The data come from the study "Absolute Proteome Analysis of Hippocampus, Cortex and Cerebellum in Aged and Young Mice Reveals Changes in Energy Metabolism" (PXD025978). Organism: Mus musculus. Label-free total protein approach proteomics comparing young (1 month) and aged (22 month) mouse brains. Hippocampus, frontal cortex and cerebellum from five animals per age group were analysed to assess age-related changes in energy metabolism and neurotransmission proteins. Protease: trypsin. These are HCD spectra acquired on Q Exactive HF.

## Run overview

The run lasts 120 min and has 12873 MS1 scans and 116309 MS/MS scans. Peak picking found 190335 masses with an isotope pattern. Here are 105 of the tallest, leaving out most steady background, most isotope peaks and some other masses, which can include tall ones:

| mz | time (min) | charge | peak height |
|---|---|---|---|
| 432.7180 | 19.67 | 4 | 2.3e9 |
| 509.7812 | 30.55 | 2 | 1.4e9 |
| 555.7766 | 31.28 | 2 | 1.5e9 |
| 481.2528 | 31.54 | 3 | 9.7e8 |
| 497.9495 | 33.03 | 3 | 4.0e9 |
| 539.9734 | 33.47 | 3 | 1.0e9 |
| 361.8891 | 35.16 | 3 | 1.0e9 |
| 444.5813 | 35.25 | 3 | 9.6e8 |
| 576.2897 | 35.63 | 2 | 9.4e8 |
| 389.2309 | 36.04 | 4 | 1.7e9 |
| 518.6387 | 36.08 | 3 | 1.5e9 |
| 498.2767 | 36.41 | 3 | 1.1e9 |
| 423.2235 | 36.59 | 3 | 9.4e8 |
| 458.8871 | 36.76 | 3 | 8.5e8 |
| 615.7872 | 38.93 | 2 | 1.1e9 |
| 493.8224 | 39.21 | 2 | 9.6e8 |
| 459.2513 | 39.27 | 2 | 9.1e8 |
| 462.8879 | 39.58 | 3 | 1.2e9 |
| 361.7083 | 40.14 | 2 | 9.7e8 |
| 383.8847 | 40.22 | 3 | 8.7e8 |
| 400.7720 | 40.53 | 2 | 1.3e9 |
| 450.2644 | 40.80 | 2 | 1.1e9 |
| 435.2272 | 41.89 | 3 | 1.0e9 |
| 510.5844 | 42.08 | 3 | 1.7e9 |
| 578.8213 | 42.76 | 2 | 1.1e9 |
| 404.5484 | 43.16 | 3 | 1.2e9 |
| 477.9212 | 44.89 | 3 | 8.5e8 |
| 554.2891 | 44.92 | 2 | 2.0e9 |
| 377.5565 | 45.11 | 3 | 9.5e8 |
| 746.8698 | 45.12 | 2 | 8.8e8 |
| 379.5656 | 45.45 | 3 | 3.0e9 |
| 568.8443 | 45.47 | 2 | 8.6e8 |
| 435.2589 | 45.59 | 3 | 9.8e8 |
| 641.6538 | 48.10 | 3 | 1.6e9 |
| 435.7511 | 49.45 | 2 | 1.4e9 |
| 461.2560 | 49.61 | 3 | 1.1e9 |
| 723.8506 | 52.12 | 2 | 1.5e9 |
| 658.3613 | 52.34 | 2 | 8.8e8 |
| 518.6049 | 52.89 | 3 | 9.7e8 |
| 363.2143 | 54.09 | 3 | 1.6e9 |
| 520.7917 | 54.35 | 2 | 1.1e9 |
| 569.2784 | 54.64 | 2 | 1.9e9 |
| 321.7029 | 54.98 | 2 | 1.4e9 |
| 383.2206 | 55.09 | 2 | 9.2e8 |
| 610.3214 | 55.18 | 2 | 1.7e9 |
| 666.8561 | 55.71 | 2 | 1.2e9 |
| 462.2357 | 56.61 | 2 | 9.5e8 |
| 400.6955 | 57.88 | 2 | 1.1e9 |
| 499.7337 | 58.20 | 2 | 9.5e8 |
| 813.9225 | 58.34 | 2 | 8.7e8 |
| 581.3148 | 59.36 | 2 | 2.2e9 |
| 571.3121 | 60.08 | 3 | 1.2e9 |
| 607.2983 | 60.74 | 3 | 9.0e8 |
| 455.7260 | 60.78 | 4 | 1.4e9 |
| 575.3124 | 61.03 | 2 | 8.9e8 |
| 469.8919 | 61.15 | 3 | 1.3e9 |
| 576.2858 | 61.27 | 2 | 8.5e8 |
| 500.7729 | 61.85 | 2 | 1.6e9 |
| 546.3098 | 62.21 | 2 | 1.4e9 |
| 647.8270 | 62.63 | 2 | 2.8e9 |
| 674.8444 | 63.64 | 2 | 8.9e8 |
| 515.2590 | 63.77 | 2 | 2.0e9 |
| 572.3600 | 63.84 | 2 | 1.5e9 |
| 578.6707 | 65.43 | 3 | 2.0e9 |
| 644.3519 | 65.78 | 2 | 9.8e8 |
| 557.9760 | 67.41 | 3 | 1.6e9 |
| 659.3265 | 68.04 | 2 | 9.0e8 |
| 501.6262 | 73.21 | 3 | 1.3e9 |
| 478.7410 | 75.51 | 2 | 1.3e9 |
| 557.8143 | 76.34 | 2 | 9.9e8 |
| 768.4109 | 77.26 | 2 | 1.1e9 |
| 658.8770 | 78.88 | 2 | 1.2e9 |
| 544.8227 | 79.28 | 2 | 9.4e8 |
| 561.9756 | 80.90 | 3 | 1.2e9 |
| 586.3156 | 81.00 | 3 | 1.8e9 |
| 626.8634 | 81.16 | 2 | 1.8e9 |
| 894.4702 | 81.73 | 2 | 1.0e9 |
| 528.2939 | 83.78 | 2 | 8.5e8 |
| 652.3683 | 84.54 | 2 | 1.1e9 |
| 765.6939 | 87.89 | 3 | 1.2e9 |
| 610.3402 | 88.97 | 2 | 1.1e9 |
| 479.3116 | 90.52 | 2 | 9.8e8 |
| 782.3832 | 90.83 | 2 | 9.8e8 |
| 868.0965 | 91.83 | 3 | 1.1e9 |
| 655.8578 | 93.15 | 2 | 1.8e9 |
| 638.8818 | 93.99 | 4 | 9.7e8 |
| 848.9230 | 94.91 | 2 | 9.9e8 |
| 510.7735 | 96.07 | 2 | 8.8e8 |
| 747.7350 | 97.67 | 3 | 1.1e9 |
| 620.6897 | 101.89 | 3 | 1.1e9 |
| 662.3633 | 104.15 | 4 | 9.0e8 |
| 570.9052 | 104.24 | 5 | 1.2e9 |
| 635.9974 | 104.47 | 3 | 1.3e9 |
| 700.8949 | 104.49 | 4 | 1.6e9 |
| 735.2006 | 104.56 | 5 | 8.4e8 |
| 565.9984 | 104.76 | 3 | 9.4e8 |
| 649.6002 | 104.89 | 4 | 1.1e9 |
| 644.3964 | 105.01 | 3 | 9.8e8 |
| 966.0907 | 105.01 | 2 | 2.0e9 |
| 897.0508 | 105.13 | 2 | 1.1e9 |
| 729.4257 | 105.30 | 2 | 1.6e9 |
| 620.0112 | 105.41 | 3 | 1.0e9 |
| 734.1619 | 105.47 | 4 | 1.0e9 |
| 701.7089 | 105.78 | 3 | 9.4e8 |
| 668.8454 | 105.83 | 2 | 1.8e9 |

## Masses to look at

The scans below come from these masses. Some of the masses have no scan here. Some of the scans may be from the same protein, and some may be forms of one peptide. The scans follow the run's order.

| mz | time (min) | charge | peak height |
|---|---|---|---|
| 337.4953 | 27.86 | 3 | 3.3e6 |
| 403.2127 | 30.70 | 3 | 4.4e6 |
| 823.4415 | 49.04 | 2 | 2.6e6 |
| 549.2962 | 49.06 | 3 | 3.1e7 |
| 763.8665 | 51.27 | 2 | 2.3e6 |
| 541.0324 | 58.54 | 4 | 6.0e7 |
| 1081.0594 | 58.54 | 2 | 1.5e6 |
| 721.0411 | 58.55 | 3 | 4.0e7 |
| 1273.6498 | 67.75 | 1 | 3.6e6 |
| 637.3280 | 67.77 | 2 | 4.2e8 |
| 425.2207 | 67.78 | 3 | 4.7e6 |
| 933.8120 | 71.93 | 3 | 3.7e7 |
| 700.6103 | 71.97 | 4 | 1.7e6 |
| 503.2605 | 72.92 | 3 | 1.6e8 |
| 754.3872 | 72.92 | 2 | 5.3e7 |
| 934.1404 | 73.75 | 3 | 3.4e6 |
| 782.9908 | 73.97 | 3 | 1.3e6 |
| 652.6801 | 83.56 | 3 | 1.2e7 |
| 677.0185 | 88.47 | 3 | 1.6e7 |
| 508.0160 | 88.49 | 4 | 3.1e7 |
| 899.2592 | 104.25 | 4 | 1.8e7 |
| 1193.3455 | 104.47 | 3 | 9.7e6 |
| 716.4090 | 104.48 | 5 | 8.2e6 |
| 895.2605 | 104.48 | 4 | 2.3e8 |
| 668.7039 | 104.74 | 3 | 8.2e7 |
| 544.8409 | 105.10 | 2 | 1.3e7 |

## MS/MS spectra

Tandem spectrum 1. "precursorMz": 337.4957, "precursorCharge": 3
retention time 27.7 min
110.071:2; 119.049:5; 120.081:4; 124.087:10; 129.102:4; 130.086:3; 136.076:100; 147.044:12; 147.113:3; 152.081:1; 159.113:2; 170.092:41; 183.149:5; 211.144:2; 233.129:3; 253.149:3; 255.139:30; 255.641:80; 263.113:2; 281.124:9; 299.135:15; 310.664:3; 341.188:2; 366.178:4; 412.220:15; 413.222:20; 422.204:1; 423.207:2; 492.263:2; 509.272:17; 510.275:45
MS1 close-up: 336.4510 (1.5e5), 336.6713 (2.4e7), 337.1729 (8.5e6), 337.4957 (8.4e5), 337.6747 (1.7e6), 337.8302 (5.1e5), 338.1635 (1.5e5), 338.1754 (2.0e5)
Ion assignments:
ion	m/z
imm F	120.081
y1-H2O	129.102
y1-NH3	130.086
y1	147.113
y4^2+	253.149
y5^2+	310.664
y6-H2O^2+	366.178
Shortlist:
  NFEDVRCK 90%
Protein: Transmembrane protein 9B (Tmem9b, Q9JJR8)

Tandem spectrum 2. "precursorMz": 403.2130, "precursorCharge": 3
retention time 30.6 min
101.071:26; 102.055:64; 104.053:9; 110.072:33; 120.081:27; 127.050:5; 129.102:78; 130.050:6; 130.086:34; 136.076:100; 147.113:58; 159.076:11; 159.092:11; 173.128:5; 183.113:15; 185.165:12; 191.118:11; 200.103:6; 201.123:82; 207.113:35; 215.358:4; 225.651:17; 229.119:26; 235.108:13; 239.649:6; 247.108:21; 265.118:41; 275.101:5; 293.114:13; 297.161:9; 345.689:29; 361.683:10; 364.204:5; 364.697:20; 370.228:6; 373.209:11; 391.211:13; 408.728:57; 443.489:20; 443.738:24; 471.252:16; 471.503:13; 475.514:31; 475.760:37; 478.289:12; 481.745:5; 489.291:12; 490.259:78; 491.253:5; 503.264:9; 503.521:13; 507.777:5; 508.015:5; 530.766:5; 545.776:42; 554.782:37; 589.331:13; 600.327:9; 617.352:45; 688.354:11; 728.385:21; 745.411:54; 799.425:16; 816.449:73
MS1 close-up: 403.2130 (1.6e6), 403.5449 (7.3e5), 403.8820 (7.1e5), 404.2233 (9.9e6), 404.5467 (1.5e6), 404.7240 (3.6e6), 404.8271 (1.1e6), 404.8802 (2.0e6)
Ion assignments:
ion	m/z
imm Q	101.071
imm E	102.055
y1-H2O	129.102
y1-NH3	130.086
imm Y	136.076
y1	147.113
imm W	159.092
int. AQ	200.103
a2	201.123
int. YA-CO	207.113
b2	229.119
int. YA	235.108
int. EY-CO	265.118
int. EY-H2O	275.101
int. EY	293.114
y5-NH3^2+	364.697
y5^2+	373.209
y6^2+	408.728
y7-NH3^2+	481.745
y3	489.291
y7^2+	490.259
y8-H2O^2+	545.776
y8^2+	554.782
y4-NH3	600.327
y4	617.352
y5-NH3	728.385
y5	745.411
y6-NH3	799.425
y6	816.449
Shortlist:
  VEYAQQRWK 99%
Protein: Transmembrane protein 9B (Tmem9b, Q9JJR8)

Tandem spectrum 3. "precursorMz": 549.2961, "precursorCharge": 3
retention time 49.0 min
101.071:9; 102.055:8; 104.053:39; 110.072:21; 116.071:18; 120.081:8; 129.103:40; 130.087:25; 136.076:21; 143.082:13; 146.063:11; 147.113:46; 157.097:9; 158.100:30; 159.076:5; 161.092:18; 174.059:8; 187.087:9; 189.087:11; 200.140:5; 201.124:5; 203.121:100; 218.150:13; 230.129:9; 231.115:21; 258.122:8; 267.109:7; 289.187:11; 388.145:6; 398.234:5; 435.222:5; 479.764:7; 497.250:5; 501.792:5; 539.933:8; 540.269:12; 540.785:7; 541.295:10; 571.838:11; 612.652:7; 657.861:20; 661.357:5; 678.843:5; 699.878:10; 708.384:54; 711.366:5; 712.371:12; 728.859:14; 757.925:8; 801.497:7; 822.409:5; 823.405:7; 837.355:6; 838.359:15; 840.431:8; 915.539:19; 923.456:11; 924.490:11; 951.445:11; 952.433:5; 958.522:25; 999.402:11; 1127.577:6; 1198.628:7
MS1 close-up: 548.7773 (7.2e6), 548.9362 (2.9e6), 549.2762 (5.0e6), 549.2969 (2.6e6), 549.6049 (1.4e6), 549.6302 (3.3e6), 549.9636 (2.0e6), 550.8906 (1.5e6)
Ion assignments:
ion	m/z
imm M	104.053
y1-H2O	129.103
y1-NH3	130.087
int. AA	143.082
y1	147.113
int. TG	159.076
y2-H2O	200.140
y2-NH3	201.124
a2	203.121
y2	218.150
b2	231.115
y3	289.187
int. TGDN	388.145
y11^2+	571.838
y13^2+	657.861
y14-NH3^2+	699.878
y14^2+	708.384
y15^2+	757.925
y8	801.497
y9	915.539
Shortlist:
  MVTGDNINTARAIAAK 99%
Protein: Calcium-transporting ATPase (Atp2b3, Q0VF55)

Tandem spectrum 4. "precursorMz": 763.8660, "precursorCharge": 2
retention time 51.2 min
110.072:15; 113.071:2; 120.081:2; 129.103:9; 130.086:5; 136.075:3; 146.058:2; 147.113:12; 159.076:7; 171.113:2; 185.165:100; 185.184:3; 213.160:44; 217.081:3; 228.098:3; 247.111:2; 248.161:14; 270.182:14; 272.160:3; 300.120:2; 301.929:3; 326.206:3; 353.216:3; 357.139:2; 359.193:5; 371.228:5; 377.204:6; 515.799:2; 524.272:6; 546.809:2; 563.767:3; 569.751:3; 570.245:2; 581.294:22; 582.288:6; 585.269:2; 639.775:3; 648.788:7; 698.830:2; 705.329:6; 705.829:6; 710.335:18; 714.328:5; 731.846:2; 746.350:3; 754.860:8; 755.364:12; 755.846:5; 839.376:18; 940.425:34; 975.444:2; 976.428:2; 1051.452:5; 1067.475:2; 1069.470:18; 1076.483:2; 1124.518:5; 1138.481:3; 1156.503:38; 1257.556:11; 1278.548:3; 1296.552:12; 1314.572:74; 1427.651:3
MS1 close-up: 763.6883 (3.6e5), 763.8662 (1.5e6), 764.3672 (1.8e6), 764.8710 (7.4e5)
Ion assignments:
ion	m/z
imm F	120.081
y1-H2O	129.103
y1-NH3	130.086
y1	147.113
int. GT	159.076
int. LG	171.113
a2	185.165
b2	213.160
int. SE	217.081
y2	248.161
b3	270.182
int. LGT	272.160
b4-H2O	353.216
y3-H2O	359.193
b4	371.228
y3	377.204
y4	524.272
y10-H2O^2+	569.751
y10-NH3^2+	570.245
y5	581.294
y12-H2O^2+	648.788
y13-H2O^2+	705.329
y13-H2O^2+ M+1	705.829
y6	710.335
y13^2+	714.328
parent-H2O^2+	754.860
parent-H2O^2+ M+1	755.364
y7	839.376
y8	940.425
y9-H2O	1051.452
y9	1069.470
y10-H2O	1138.481
y10	1156.503
y11	1257.556
y12-H2O	1296.552
y12	1314.572
y13	1427.651
Shortlist:
  VLGTSETEEGFETK 99%
Protein: Rab11 family-interacting protein 5 (Rab11fip5, Q6ZQ33)

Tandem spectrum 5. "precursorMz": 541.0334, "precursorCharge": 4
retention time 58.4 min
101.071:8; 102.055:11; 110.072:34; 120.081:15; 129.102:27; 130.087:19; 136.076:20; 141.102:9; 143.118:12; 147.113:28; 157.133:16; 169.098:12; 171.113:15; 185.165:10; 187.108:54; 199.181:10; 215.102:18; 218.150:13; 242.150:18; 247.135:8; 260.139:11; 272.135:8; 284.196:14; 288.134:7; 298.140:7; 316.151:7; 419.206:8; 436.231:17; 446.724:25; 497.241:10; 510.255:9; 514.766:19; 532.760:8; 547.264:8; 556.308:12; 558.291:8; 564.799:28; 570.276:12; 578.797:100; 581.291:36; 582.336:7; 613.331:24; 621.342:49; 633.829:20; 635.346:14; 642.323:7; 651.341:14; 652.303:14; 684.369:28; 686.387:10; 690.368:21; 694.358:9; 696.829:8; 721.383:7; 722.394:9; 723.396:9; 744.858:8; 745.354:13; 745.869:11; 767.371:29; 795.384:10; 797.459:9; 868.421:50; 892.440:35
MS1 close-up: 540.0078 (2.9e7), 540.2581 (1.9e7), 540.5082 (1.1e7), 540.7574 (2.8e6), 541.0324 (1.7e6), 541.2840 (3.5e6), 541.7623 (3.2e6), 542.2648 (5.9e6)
Ion assignments:
ion	m/z
imm Q	101.071
imm E	102.055
imm F	120.081
y1-H2O	129.102
y1-NH3	130.087
imm Y	136.076
y1	147.113
b2	272.135
b3	419.206
y7^2+	446.724
b8^2+	514.766
b4	547.264
y9-H2O^2+	558.291
b9-NH3^2+	570.276
b9^2+	578.797
b10^2+	635.346
y6	795.384
y7	892.440
Shortlist:
  RDFQPVREQIPEDQLYK 99%
Protein: Calcium-transporting ATPase (Atp2b3, Q0VF55)
Probably co-isolated: DVTWAYEAK, charge 2, m/z 541.76; its peaks: b2 215.102, y2 218.150, b3 316.151, y4 510.255, y5 581.291, y6 767.371, y7 868.421

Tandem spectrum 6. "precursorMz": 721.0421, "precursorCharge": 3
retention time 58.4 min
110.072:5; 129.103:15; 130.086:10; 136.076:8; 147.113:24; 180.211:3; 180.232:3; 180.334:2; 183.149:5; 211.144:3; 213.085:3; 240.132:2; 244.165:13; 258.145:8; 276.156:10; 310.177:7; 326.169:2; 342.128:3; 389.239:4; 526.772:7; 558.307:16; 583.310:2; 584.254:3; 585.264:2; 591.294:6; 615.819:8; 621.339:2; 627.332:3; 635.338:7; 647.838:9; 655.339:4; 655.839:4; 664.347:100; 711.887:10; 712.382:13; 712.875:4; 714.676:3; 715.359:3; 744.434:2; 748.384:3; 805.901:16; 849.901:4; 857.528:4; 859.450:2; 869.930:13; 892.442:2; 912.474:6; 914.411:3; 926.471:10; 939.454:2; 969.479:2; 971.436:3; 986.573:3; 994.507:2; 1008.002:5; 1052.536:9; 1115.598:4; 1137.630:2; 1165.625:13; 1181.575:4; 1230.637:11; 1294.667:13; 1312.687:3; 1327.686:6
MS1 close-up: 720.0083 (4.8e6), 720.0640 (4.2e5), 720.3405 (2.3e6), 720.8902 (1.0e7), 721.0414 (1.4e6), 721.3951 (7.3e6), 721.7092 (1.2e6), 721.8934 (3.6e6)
The same neutral mass as scan 5, at another charge and at about the same time. Recurring here: scan 5's b10^2+, y1 and y7.
Ion assignments:
ion	m/z
y1-H2O	129.103
y1-NH3	130.086
imm Y	136.076
y1	147.113
y2	310.177
int. PED	342.128
b10^2+	635.338
parent-NH3^3+	715.359
b12^2+	748.384
b13^2+	805.901
b14^2+	869.930
y7	892.442
b15^2+	926.471
b16^2+	1008.002
Shortlist:
  RDFQPVREQIPEDQLYK 90%
Protein: Calcium-transporting ATPase (Atp2b3, Q0VF55)
Probably co-isolated: IPDEELRQALEK, charge 2, m/z 720.89; its peaks: b2 211.144, y2 276.156, b3 326.169, y3 389.239, b5 584.254, y6 744.434, b9 1052.536, b10 1165.625, y10 1230.637, b11 1294.667, y11 1327.686

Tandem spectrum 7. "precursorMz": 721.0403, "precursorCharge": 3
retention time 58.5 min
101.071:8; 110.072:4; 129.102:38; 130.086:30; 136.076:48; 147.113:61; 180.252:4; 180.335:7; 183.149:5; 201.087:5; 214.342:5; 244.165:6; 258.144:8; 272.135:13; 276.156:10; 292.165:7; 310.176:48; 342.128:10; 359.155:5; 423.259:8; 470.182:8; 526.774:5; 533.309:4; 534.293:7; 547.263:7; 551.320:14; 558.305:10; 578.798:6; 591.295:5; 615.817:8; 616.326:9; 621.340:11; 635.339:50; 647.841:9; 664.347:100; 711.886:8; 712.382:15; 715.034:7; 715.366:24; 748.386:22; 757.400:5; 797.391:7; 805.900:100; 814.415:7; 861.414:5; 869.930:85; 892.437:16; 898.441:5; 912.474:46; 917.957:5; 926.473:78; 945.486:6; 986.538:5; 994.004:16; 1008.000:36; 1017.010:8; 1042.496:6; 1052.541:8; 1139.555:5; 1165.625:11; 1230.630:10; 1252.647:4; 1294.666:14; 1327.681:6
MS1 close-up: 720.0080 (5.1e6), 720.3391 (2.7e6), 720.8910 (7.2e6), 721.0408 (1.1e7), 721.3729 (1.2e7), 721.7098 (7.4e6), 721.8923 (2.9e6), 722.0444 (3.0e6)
Same precursor as scan 6 and at about the same time. Shared peaks include that scan's b12^2+, b13^2+, b14^2+, b15^2+, b16^2+, y1, y2 and y7.
Ion assignments:
ion	m/z
imm Q	101.071
y1-H2O	129.102
y1-NH3	130.086
imm Y	136.076
y1	147.113
b2	272.135
y2-H2O	292.165
y2	310.176
int. PED	342.128
y3	423.259
y4-H2O	533.309
y4-NH3	534.293
b4	547.263
y4	551.320
b9^2+	578.798
b10^2+	635.339
parent-H2O^3+	715.034
parent-NH3^3+	715.366
b12^2+	748.386
b13-NH3^2+	797.391
b13^2+	805.900
b14-NH3^2+	861.414
b14^2+	869.930
y7	892.437
b15-NH3^2+	917.957
b15^2+	926.473
y15^2+	945.486
y16-H2O^2+	994.004
b16^2+	1008.000
b9-NH3	1139.555
b10-NH3	1252.647
Shortlist:
  RDFQPVREQIPEDQLYK 99%
Protein: Calcium-transporting ATPase (Atp2b3, Q0VF55)
Probably co-isolated: IPDEELRQALEK, charge 2, m/z 720.89; its peaks: y2 276.156, b9 1052.541, b10 1165.625, y10 1230.630, b11 1294.666, y11 1327.681

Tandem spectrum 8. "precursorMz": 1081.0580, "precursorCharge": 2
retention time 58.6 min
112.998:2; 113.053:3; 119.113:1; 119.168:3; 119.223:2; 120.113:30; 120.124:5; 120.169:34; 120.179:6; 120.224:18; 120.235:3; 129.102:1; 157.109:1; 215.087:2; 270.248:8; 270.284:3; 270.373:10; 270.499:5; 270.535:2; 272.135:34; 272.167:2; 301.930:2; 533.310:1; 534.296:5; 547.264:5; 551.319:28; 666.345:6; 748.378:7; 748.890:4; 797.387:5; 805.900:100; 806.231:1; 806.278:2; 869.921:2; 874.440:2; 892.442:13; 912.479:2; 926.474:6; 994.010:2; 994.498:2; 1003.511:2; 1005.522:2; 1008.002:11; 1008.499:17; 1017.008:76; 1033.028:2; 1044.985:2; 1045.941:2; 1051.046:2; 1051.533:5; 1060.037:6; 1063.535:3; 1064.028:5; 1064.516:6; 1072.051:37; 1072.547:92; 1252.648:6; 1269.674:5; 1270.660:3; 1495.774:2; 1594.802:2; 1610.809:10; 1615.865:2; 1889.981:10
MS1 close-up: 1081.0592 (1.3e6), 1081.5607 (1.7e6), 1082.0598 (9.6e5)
The same neutral mass as scan 7, in a different charge state and at about the same time. Shared peaks include scan 7's b4, b12^2+, b13^2+, b14^2+, b15^2+, b16^2+, y4 and y7.
Ion assignments:
ion	m/z
y1-H2O	129.102
b2	272.135
y4-H2O	533.310
y4-NH3	534.296
b4	547.264
y4	551.319
y5	666.345
b12^2+	748.378
b13-NH3^2+	797.387
b13^2+	805.900
b14^2+	869.921
y7-H2O	874.440
y7	892.442
b15^2+	926.474
y16-H2O^2+	994.010
y16-NH3^2+	994.498
y8	1005.522
b16^2+	1008.002
b16^2+ M+1	1008.499
parent-H2O^2+	1072.051
parent-NH3^2+	1072.547
b10-NH3	1252.648
b10	1269.674
b12	1495.774
b13	1610.809
y15	1889.981
Shortlist:
  RDFQPVREQIPEDQLYK 99%
Protein: Calcium-transporting ATPase (Atp2b3, Q0VF55)

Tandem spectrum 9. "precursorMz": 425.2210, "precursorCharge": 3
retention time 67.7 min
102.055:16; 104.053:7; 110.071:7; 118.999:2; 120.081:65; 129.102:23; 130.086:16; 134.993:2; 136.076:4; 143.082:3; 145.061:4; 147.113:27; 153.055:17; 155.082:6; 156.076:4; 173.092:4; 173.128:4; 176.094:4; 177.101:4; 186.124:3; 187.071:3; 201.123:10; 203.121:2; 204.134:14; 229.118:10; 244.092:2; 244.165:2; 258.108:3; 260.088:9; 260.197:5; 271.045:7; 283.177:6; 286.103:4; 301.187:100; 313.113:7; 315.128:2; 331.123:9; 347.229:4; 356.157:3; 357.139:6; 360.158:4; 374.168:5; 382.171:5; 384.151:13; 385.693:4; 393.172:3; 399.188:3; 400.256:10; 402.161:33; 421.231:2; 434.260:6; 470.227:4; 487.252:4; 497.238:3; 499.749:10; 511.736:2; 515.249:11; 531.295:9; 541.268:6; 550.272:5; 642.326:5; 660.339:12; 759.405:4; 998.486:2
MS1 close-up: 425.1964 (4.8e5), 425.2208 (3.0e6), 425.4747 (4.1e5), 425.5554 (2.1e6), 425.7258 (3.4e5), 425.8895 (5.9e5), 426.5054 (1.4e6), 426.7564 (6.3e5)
Ion assignments:
ion	m/z
imm E	102.055
imm M	104.053
y1-H2O	129.102
y1-NH3	130.086
int. AA	143.082
b2	145.061
y1	147.113
int. PG	155.082
y2-H2O	186.124
int. DA	187.071
int. VE-CO	201.123
y2	204.134
int. VE	229.118
int. GDA	244.092
int. DAA	258.108
b3	260.088
y3-H2O	283.177
y3	301.187
b4-H2O	313.113
int. GDAA	315.128
b4	331.123
int. VEM	360.158
a5	374.168
b5-H2O	384.151
y4	400.256
b5	402.161
a6	487.252
b6-H2O	497.238
b6	515.249
y5	531.295
y6-H2O	642.326
y6	660.339
y7	759.405
Shortlist:
  SGDAAIVEMVPGK 99%
Protein: Elongation factor 1-alpha 2 (Eef1a2, P62631)

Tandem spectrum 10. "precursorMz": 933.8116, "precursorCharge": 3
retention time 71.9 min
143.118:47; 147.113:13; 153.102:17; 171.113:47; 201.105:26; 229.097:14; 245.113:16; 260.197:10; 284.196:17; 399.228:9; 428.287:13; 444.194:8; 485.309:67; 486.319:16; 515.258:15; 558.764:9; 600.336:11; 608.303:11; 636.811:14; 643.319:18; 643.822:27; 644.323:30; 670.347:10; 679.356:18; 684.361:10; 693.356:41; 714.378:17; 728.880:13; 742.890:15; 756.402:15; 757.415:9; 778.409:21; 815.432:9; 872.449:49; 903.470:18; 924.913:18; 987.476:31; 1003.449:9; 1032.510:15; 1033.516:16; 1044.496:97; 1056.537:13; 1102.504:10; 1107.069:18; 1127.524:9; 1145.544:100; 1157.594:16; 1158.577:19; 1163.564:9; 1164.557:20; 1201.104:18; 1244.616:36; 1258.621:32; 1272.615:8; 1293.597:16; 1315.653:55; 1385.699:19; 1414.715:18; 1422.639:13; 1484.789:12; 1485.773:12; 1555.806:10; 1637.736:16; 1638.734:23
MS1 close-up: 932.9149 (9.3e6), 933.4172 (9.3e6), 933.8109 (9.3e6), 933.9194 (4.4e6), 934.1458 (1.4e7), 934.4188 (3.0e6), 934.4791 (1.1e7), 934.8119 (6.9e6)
Ion assignments:
ion	m/z
a2	143.118
y1	147.113
b2-H2O	153.102
b2	171.113
y2	260.197
b3	284.196
b4	399.228
y4	428.287
y5	485.309
y6	600.336
b12^2+	643.822
b12^2+ M+1	644.323
b7-H2O	670.347
b13^2+	693.356
y7	714.378
b14^2+	742.890
b15^2+	778.409
y8	815.432
y9	872.449
y10	987.476
y11	1044.496
y21^2+	1056.537
y22^2+	1107.069
y12-H2O	1127.524
y12	1145.544
y23^2+	1157.594
b11	1158.577
y24^2+	1201.104
y13	1244.616
y25^2+	1258.621
y14	1315.653
b13	1385.699
y15	1414.715
b15	1555.806
Shortlist:
  GIIDSTTGEQRQVVAVTGDGTNDGPALK 99%
Protein: Calcium-transporting ATPase (Atp2b3, Q0VF55)

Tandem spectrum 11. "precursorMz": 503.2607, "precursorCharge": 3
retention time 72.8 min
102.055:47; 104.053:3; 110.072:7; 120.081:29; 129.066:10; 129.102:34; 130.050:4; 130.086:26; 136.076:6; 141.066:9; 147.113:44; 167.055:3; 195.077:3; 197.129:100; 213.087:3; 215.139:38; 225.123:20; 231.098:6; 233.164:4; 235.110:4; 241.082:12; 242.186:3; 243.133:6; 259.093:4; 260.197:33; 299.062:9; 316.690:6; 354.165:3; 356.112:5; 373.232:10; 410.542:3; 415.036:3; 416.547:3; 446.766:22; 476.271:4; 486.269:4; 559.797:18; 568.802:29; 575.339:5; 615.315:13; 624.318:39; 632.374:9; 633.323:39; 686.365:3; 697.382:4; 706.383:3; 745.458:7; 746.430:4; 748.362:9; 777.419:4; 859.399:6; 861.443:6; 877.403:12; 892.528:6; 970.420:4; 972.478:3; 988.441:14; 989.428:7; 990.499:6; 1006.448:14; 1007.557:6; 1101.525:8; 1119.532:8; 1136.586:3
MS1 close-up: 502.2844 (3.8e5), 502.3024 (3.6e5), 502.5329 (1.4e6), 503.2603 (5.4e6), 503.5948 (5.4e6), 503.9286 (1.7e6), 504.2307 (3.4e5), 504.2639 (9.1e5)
Ion assignments:
ion	m/z
a1	102.055
imm F	120.081
y1-H2O	129.102
y1-NH3	130.086
y1	147.113
a2	215.139
b2-H2O	225.123
int. EE-CO	231.098
int. EE-H2O	241.082
y2-H2O	242.186
b2	243.133
int. EE	259.093
y2	260.197
y5^2+	316.690
b3-H2O	354.165
y6^2+	373.232
y7^2+	446.766
y4	476.271
int. IRSE	486.269
y9-H2O^2+	559.797
y9^2+	568.802
y10-H2O^2+	624.318
y5	632.374
y10^2+	633.323
y6	745.458
y7	892.528
y8	1007.557
b9-H2O	1101.525
b9	1119.532
y9	1136.586
Shortlist:
  ELEEDFIRSELK 99%
Protein: Coactosin-like protein (Cotl1, Q9CQI6)

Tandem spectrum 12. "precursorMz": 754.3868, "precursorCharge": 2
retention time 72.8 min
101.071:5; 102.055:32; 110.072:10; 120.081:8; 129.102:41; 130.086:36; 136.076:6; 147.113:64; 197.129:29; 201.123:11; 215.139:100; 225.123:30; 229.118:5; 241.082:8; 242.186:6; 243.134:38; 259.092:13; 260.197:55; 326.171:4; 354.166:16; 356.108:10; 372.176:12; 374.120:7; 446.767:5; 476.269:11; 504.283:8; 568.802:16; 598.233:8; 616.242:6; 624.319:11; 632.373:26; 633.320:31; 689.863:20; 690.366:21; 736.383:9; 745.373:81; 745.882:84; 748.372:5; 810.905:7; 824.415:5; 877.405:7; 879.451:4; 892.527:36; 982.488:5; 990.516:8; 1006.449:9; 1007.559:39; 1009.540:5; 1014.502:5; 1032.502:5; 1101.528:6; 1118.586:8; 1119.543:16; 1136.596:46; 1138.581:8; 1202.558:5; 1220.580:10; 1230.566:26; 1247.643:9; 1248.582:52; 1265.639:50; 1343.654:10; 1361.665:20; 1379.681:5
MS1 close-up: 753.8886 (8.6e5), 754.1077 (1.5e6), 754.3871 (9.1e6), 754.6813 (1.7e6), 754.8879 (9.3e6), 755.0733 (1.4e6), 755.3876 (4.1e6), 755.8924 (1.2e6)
Same neutral mass as scan 11, at another charge and at about the same time. Shared peaks include that scan's y4, y5, y7, y7^2+, y8, y9, y9^2+ and y10^2+.
Ion assignments:
ion	m/z
a1	102.055
imm F	120.081
y1-H2O	129.102
y1-NH3	130.086
y1	147.113
a2	215.139
b2-H2O	225.123
int. EE-H2O	241.082
y2-H2O	242.186
b2	243.134
int. EE	259.092
y2	260.197
b3-H2O	354.166
int. EED-H2O	356.108
b3	372.176
int. EED	374.120
y7^2+	446.767
y4	476.269
y8^2+	504.283
y9^2+	568.802
b5-H2O	598.233
b5	616.242
y10-H2O^2+	624.319
y5	632.373
y10^2+	633.320
y11^2+	689.863
y11^2+ M+1	690.366
parent-H2O^2+	745.373
y7	892.527
y8-NH3	990.516
y8	1007.559
b8	1032.502
b9-H2O	1101.528
y9-H2O	1118.586
b9	1119.543
y9	1136.596
a10	1220.580
b10-H2O	1230.566
b10	1248.582
y10	1265.639
b11-H2O	1343.654
b11	1361.665
Shortlist:
  ELEEDFIRSELK 99%
Protein: Coactosin-like protein (Cotl1, Q9CQI6)

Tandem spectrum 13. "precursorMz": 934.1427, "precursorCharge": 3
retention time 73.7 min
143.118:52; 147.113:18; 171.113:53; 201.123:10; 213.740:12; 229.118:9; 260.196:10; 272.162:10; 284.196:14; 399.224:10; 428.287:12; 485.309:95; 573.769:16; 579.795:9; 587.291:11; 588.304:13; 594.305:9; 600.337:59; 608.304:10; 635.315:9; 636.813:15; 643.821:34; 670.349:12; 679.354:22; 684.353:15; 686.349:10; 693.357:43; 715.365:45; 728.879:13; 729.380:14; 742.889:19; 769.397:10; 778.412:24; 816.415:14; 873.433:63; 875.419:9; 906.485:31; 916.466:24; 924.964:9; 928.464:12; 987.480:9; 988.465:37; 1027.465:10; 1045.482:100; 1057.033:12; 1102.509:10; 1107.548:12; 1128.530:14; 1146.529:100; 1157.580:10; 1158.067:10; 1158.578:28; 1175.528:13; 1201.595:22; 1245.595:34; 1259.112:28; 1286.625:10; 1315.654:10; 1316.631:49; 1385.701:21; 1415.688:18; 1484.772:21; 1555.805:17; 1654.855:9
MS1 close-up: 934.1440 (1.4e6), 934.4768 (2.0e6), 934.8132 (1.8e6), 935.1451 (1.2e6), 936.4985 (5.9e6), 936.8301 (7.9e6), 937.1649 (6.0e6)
Against scan 10, the neutral mass is about 0.99 Da heavier. Shared peaks include scan 10's b14^2+, b15, b15^2+, y1, y2, y4, y5 and y6. Shifted by that mass: that scan's y7 to 715.365, y8 to 816.415, y9 to 873.433, y10 to 988.465, y11 to 1045.482.
Ion assignments:
ion	m/z
a2	143.118
y1	147.113
b2	171.113
int. VT	201.123
int. ID	229.118
y2	260.196
int. AVT	272.162
b3	284.196
b4	399.224
y4	428.287
y5	485.309
y12^2+	573.769
b11^2+	579.795
y6	600.337
b12-NH3^2+	635.315
b12^2+	643.821
b7-H2O	670.349
b13-H2O^2+	684.353
b13^2+	693.357
y7	715.365
b14^2+	742.889
b15-H2O^2+	769.397
b15^2+	778.412
y8	816.415
y9	873.433
parent-NH3^3+	928.464
y10	988.465
y11-H2O	1027.465
y11	1045.482
y21^2+	1057.033
y22^2+	1107.548
y12-H2O	1128.530
y12	1146.529
y23^2+	1158.067
b11	1158.578
y24^2+	1201.595
y13	1245.595
y25^2+	1259.112
b12	1286.625
y26^2+	1315.654
y14	1316.631
b13	1385.701
y15	1415.688
b14	1484.772
b15	1555.805
Shortlist:
  GIIDSTTGEQRQVVAVTGDGTN(+0.98)DGPALK 99%
Protein: Calcium-transporting ATPase (Atp2b3, Q0VF55)

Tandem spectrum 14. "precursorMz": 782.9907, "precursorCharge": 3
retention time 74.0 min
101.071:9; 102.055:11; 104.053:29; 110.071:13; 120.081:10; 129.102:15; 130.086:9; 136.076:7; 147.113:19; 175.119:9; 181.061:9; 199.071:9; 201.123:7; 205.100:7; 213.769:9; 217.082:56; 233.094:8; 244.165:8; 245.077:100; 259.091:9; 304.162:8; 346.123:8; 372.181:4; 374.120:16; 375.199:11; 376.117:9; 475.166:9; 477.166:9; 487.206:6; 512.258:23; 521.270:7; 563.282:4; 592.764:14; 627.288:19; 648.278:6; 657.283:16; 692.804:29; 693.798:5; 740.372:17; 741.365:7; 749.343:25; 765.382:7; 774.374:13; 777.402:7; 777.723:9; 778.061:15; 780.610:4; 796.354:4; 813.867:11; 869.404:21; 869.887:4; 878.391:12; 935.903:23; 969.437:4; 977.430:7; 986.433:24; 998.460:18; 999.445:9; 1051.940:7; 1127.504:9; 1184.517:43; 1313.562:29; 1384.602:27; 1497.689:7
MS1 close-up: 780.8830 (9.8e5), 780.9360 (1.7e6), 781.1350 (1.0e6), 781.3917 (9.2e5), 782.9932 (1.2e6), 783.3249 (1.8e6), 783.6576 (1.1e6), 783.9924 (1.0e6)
Ion assignments:
ion	m/z
imm E	102.055
imm M	104.053
imm H	110.071
y1	175.119
int. MT-CO	205.100
a2	217.082
int. MT	233.094
b2	245.077
int. EE	259.091
y2	304.162
int. TDE	346.123
int. DEE	374.120
y3	375.199
b3	376.117
int. TDEE	475.166
b4	477.166
int. DEEL	487.206
y4	512.258
y10^2+	592.764
y5	627.288
y11-H2O^2+	648.278
y11^2+	657.283
y12^2+	692.804
y6	740.372
y13^2+	749.343
y14^2+	813.867
y7	869.404
y15-NH3^2+	869.887
y15^2+	878.391
y16^2+	935.903
y17-H2O^2+	977.430
y17^2+	986.433
y8	998.460
y18^2+	1051.940
y9	1127.504
y10	1184.517
y11	1313.562
y12	1384.602
y13	1497.689
Shortlist:
  DEMTDEELAEGEEEIDHAER 99%
Protein: Calcium-transporting ATPase (Atp2b3, Q0VF55)

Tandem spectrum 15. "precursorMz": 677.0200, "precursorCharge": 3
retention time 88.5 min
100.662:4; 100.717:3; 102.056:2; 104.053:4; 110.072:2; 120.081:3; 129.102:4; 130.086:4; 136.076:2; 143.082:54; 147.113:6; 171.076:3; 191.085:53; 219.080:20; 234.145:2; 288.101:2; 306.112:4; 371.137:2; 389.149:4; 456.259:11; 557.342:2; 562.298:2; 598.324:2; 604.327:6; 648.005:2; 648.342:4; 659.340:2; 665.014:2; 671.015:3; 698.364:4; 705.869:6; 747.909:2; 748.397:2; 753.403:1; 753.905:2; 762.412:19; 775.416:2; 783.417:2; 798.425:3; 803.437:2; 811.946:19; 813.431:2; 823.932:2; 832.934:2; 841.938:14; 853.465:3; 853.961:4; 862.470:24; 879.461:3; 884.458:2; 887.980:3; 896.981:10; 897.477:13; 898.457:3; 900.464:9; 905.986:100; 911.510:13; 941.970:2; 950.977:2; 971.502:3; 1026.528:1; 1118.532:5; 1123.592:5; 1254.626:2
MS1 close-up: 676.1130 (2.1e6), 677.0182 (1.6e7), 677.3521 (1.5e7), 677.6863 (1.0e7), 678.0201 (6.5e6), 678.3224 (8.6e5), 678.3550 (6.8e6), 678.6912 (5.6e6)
Ion assignments:
ion	m/z
imm M	104.053
imm F	120.081
y1-H2O	129.102
y1-NH3	130.086
y1	147.113
a2	191.085
b2	219.080
y2	234.145
b3-H2O	288.101
b3	306.112
b4-H2O	389.149
y8^2+	456.259
y10^2+	562.298
y16^3+	604.327
y17^3+	648.005
y17^3+ M+1	648.342
parent-H2O^3+	671.015
y12^2+	705.869
y13-H2O^2+	753.403
y13-NH3^2+	753.905
y13^2+	762.412
b7	775.416
y14-NH3^2+	803.437
y14^2+	811.946
y15-H2O^2+	853.465
y15-NH3^2+	853.961
y15^2+	862.470
y16-H2O^2+	896.981
y16-NH3^2+	897.477
b16^2+	898.457
y16^2+	905.986
y8	911.510
b17^2+	941.970
y17^2+	971.502
y9	1026.528
b10	1118.532
y10	1123.592
y11	1254.626
Shortlist:
  SMSTVIRMPDGGFRLFSK 99%
Protein: Calcium-transporting ATPase (Atp2b3, Q0VF55)

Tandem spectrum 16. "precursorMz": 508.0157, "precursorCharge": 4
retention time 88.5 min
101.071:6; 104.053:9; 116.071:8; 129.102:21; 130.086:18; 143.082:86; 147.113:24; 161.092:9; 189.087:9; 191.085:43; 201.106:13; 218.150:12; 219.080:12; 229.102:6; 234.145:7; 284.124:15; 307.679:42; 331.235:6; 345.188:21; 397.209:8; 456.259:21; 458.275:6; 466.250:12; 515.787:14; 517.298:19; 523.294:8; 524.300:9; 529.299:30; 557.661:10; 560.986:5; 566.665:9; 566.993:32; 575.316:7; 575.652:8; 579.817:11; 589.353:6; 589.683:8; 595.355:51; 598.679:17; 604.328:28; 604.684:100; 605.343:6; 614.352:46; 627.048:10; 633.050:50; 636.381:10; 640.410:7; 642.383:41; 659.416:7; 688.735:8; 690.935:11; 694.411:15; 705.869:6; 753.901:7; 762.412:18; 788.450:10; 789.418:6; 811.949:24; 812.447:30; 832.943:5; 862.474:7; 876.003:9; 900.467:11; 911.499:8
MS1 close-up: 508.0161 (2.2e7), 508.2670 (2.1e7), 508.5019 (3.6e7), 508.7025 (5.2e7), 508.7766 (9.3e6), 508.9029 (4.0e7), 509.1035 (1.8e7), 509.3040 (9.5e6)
The same neutral mass as scan 15, at another charge and at about the same time. The peaks in common include scan 15's y1, y2, y8^2+, y12^2+, y13^2+, y14^2+, y15^2+ and y16^3+.
Ion assignments:
ion	m/z
imm M	104.053
y1-H2O	129.102
y1-NH3	130.086
y1	147.113
a2	191.085
b2	219.080
y2	234.145
y8^2+	456.259
y15^3+	575.316
y15^3+ M+1	575.652
y16^3+	604.328
y12^2+	705.869
y13-NH3^2+	753.901
y13^2+	762.412
y14^2+	811.949
y14^2+ M+1	812.447
y15^2+	862.474
Shortlist:
  SMSTVIRMPDGGFRLFSK 90%
Protein: Calcium-transporting ATPase (Atp2b3, Q0VF55)

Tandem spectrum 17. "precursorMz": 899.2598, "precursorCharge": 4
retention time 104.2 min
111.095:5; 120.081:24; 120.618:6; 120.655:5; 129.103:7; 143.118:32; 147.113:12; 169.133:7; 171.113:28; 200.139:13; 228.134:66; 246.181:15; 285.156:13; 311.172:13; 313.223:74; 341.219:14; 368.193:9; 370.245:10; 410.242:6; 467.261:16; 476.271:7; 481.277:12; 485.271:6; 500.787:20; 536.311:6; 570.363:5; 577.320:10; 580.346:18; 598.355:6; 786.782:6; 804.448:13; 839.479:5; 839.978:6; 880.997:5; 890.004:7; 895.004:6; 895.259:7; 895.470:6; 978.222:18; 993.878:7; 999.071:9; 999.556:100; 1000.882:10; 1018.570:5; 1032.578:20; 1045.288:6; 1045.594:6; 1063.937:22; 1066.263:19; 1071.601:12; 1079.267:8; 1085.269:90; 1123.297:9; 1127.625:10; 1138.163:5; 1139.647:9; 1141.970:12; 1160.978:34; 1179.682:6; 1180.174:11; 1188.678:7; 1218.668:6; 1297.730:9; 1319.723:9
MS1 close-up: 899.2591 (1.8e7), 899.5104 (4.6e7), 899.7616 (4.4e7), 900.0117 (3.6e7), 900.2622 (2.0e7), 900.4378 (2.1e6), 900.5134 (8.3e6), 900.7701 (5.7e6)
Ion assignments:
ion	m/z
imm F	120.081
y1-H2O	129.103
a2	143.118
y1	147.113
b2	171.113
a3	200.139
b3	228.134
y2	246.181
int. GGIG	285.156
int. PVN	311.172
a4	313.223
b4	341.219
y4	476.271
b6-H2O	481.277
y9^2+	500.787
y10^2+	536.311
a7	570.363
y5	577.320
b7-H2O	580.346
b7	598.355
y7	804.448
parent-NH3^4+	895.004
parent-NH3^4+ M+1	895.259
y28^3+	999.556
y29^3+	1032.578
y30^3+	1066.263
y10	1071.601
y31^3+	1085.269
b23^2+	1138.163
y33^3+	1141.970
y34^3+	1160.978
b24-H2O^2+	1179.682
b24-H2O^2+ M+1	1180.174
b24^2+	1188.678
y11	1218.668
b26^2+	1297.730
y12	1319.723
Shortlist:
  IGGIGTVPVGRVETGILRPGM(+15.99)VVTFAPVNITTEVK 98%
Protein: Elongation factor 1-alpha 2 (Eef1a2, P62631)

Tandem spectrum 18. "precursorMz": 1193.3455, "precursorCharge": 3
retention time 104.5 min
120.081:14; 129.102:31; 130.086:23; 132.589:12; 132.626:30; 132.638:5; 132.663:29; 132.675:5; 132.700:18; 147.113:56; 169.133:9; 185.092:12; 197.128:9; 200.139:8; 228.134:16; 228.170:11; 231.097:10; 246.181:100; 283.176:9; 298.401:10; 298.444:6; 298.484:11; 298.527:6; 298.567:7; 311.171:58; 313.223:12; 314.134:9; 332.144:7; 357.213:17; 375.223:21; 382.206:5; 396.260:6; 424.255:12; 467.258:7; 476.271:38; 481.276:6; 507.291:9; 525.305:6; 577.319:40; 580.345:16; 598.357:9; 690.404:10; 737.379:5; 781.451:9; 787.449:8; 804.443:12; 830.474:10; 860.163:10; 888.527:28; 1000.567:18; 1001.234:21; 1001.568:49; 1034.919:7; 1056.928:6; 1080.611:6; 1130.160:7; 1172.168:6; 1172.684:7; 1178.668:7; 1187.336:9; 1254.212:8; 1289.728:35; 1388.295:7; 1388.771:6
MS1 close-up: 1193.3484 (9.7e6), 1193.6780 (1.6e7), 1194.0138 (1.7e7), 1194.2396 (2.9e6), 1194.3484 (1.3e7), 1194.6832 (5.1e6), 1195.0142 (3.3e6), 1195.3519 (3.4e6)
Relative to scan 17, the neutral mass is about 16.00 Da lighter. Shared peaks include scan 17's b3, b7, y1, y2, y4, y5 and y7. Moved by the same mass, divided by the ion's charge: that scan's b23^2+ to 1130.160, b26^2+ to 1289.728.
Ion assignments:
ion	m/z
imm F	120.081
y1-H2O	129.102
y1-NH3	130.086
y1	147.113
int. VP-CO	169.133
int. VP	197.128
a3	200.139
b3	228.134
y2-H2O	228.170
int. ET	231.097
y2	246.181
int. PVN	311.171
int. TTE-H2O	314.134
int. TTE	332.144
y3-H2O	357.213
y3	375.223
int. APVN	382.206
int. PVNI	424.255
y4	476.271
b6-H2O	481.276
int. PVNIT	525.305
y5	577.319
b7-H2O	580.345
b7	598.357
y6	690.404
y7	804.443
b18^2+	888.527
y9	1000.567
b22^2+	1080.611
b23^2+	1130.160
y22^2+	1172.168
parent-H2O^3+	1187.336
b25^2+	1254.212
b26^2+	1289.728
Shortlist:
  IGGIGTVPVGRVETGILRPGMVVTFAPVNITTEVK 90%
Protein: Elongation factor 1-alpha 2 (Eef1a2, P62631)

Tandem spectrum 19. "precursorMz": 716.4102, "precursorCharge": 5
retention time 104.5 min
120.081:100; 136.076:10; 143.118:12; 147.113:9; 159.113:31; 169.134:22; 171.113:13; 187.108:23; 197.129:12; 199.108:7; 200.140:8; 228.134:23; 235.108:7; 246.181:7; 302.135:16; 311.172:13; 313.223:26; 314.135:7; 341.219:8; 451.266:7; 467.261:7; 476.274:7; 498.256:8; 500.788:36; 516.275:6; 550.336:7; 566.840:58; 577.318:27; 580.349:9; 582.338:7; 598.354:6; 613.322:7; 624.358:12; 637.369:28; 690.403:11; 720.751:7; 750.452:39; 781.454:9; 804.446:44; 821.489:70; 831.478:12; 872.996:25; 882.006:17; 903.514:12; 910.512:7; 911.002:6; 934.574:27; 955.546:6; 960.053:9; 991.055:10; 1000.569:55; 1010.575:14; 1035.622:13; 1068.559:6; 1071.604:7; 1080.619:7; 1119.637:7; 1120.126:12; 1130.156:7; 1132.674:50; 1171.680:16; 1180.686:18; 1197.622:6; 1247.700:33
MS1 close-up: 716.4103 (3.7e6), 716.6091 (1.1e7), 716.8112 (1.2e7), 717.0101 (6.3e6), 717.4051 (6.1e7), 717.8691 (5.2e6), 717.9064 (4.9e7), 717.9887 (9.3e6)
Same neutral mass as scan 18, in a different charge state and at about the same time. Recurring here: scan 18's b23^2+, y1, y2, y4, y5, y6, y7 and y9.
Ion assignments:
ion	m/z
imm F	120.081
a2	143.118
y1	147.113
b2	171.113
a3	200.140
b3	228.134
y2	246.181
int. PVN	311.172
a4	313.223
b4	341.219
y4	476.274
y9^2+	500.788
y5	577.318
b7-H2O	580.349
b7	598.354
y6	690.403
b22^3+	720.751
y7	804.446
y8	903.514
y9	1000.569
y10	1071.604
b22^2+	1080.619
b23^2+	1130.156
b24-H2O^2+	1171.680
b24^2+	1180.686
Shortlist:
  IGGIGTVPVGRVETGILRPGMVVTFAPVNITTEVK 90%
Protein: Elongation factor 1-alpha 2 (Eef1a2, P62631)

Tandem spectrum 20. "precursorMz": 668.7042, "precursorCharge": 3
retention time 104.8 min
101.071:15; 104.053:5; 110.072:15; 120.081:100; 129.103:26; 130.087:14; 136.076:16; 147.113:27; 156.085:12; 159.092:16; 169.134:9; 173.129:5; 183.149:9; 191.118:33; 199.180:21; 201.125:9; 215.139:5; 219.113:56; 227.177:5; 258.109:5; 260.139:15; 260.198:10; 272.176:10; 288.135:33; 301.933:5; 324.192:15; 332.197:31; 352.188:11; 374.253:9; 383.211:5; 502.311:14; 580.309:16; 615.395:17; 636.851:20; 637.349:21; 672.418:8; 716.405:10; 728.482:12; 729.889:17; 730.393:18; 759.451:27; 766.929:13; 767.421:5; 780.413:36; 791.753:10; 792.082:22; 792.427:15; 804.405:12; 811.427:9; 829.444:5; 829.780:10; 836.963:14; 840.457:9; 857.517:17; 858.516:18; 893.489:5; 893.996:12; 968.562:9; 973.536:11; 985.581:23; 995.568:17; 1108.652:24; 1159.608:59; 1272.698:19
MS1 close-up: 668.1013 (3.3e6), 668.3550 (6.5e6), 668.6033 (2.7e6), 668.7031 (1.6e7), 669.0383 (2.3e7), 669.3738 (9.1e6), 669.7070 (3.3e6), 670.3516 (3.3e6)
Ion assignments:
ion	m/z
imm Q	101.071
imm F	120.081
y1-H2O	129.103
y1-NH3	130.087
y1	147.113
imm W	159.092
a2	191.118
int. LI-CO	199.180
y2-NH3	201.125
int. IT	215.139
b2	219.113
int. LI	227.177
int. TW-CO	260.139
int. TW	288.135
b3	332.197
y3	374.253
y4	502.311
y11^2+	580.309
y5	615.395
y12^2+	636.851
y12^2+ M+1	637.349
y6	672.418
y13^2+	729.889
y13^2+ M+1	730.393
y7	759.451
y14^2+	780.413
y15^2+	836.963
y8	858.516
y16^2+	893.489
y9	973.536
y11	1159.608
y12	1272.698
Shortlist:
  FALITWIGEDVSGLQRAK 99%
Protein: Coactosin-like protein (Cotl1, Q9CQI6)

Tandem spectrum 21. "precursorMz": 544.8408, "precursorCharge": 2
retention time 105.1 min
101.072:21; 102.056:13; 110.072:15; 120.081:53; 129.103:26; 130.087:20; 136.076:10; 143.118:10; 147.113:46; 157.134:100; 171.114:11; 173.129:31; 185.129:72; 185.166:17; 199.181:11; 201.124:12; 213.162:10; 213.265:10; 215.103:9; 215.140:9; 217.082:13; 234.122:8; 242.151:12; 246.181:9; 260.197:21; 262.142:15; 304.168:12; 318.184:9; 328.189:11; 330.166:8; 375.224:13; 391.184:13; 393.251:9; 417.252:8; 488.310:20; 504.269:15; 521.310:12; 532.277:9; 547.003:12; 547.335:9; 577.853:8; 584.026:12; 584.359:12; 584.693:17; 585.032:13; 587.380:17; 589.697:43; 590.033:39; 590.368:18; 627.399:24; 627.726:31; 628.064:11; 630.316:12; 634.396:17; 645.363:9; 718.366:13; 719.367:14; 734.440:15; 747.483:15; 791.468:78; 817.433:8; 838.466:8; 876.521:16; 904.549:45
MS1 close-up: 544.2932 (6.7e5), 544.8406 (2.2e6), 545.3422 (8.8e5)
Ion assignments:
ion	m/z
imm F	120.081
y1-H2O	129.103
y1-NH3	130.087
int. LG-CO	143.118
y1	147.113
a2	157.134
int. LG	171.114
b2	185.129
y2	260.197
int. GFV	304.168
int. LGF	318.184
int. VLD	328.189
y3	375.224
int. LGFV	417.252
y4	488.310
y5	587.380
y6	734.440
y7	791.468
y8	904.549
Shortlist:
  ALLGFVLDLK 99%
Protein: Calcium-transporting ATPase (Atp2b3, Q0VF55)

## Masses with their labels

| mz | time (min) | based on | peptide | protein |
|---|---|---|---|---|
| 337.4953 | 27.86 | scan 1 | NFEDVRCK | Tmem9b |
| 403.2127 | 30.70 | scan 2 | VEYAQQRWK | Tmem9b |
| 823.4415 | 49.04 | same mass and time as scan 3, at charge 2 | MVTGDNINTARAIAAK | Atp2b3 |
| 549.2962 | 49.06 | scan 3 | MVTGDNINTARAIAAK | Atp2b3 |
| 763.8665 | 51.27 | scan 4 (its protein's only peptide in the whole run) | VLGTSETEEGFETK | Rab11fip5 (rests on one peptide) |
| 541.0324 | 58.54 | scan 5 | RDFQPVREQIPEDQLYK | Atp2b3 |
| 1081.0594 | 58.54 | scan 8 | RDFQPVREQIPEDQLYK | Atp2b3 |
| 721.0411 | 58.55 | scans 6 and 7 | RDFQPVREQIPEDQLYK | Atp2b3 |
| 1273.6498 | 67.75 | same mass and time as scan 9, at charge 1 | SGDAAIVEMVPGK | Eef1a2 |
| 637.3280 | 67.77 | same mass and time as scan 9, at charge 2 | SGDAAIVEMVPGK | Eef1a2 |
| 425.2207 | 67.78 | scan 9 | SGDAAIVEMVPGK | Eef1a2 |
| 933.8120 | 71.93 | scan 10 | GIIDSTTGEQRQVVAVTGDGTNDGPALK | Atp2b3 |
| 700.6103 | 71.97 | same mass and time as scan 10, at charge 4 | GIIDSTTGEQRQVVAVTGDGTNDGPALK | Atp2b3 |
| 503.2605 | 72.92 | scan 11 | ELEEDFIRSELK | Cotl1 |
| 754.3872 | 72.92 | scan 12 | ELEEDFIRSELK | Cotl1 |
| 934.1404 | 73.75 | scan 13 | GIIDSTTGEQRQVVAVTGDGTN(+0.98)DGPALK | Atp2b3 |
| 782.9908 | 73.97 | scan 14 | DEMTDEELAEGEEEIDHAER | Atp2b3 |
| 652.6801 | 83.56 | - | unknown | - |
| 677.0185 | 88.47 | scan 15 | SMSTVIRMPDGGFRLFSK | Atp2b3 |
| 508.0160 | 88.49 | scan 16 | SMSTVIRMPDGGFRLFSK | Atp2b3 |
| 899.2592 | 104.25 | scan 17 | IGGIGTVPVGRVETGILRPGM(+15.99)VVTFAPVNITTEVK | Eef1a2 |
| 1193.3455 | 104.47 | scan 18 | IGGIGTVPVGRVETGILRPGMVVTFAPVNITTEVK | Eef1a2 |
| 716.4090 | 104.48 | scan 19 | IGGIGTVPVGRVETGILRPGMVVTFAPVNITTEVK | Eef1a2 |
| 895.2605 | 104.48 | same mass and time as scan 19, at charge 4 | IGGIGTVPVGRVETGILRPGMVVTFAPVNITTEVK | Eef1a2 |
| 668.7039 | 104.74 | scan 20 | FALITWIGEDVSGLQRAK | Cotl1 |
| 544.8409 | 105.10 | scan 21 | ALLGFVLDLK | Atp2b3 |

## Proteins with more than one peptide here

- Scans 1 and 2: 2 peptides of Transmembrane protein 9B (Tmem9b, Q9JJR8). These scans cover residues 37-44 and 173-181 of its 199 residues.
- Scans 3, 5, 6, 7, 8, 10, 13, 14, 15, 16 and 21: 6 peptides of Calcium-transporting ATPase (Atp2b3, Q0VF55). These scans cover residues 546-572, 582-599, 703-718, 776-803 and 1076-1095 of its 1220 residues.
- Scans 9, 17, 18 and 19: 2 peptides of Elongation factor 1-alpha 2 (Eef1a2, P62631). These scans cover residues 256-290 and 396-408 of its 463 residues.
- Scans 11, 12 and 20: 2 peptides of Coactosin-like protein (Cotl1, Q9CQI6). These scans cover residues 76-93 and 119-130 of its 142 residues.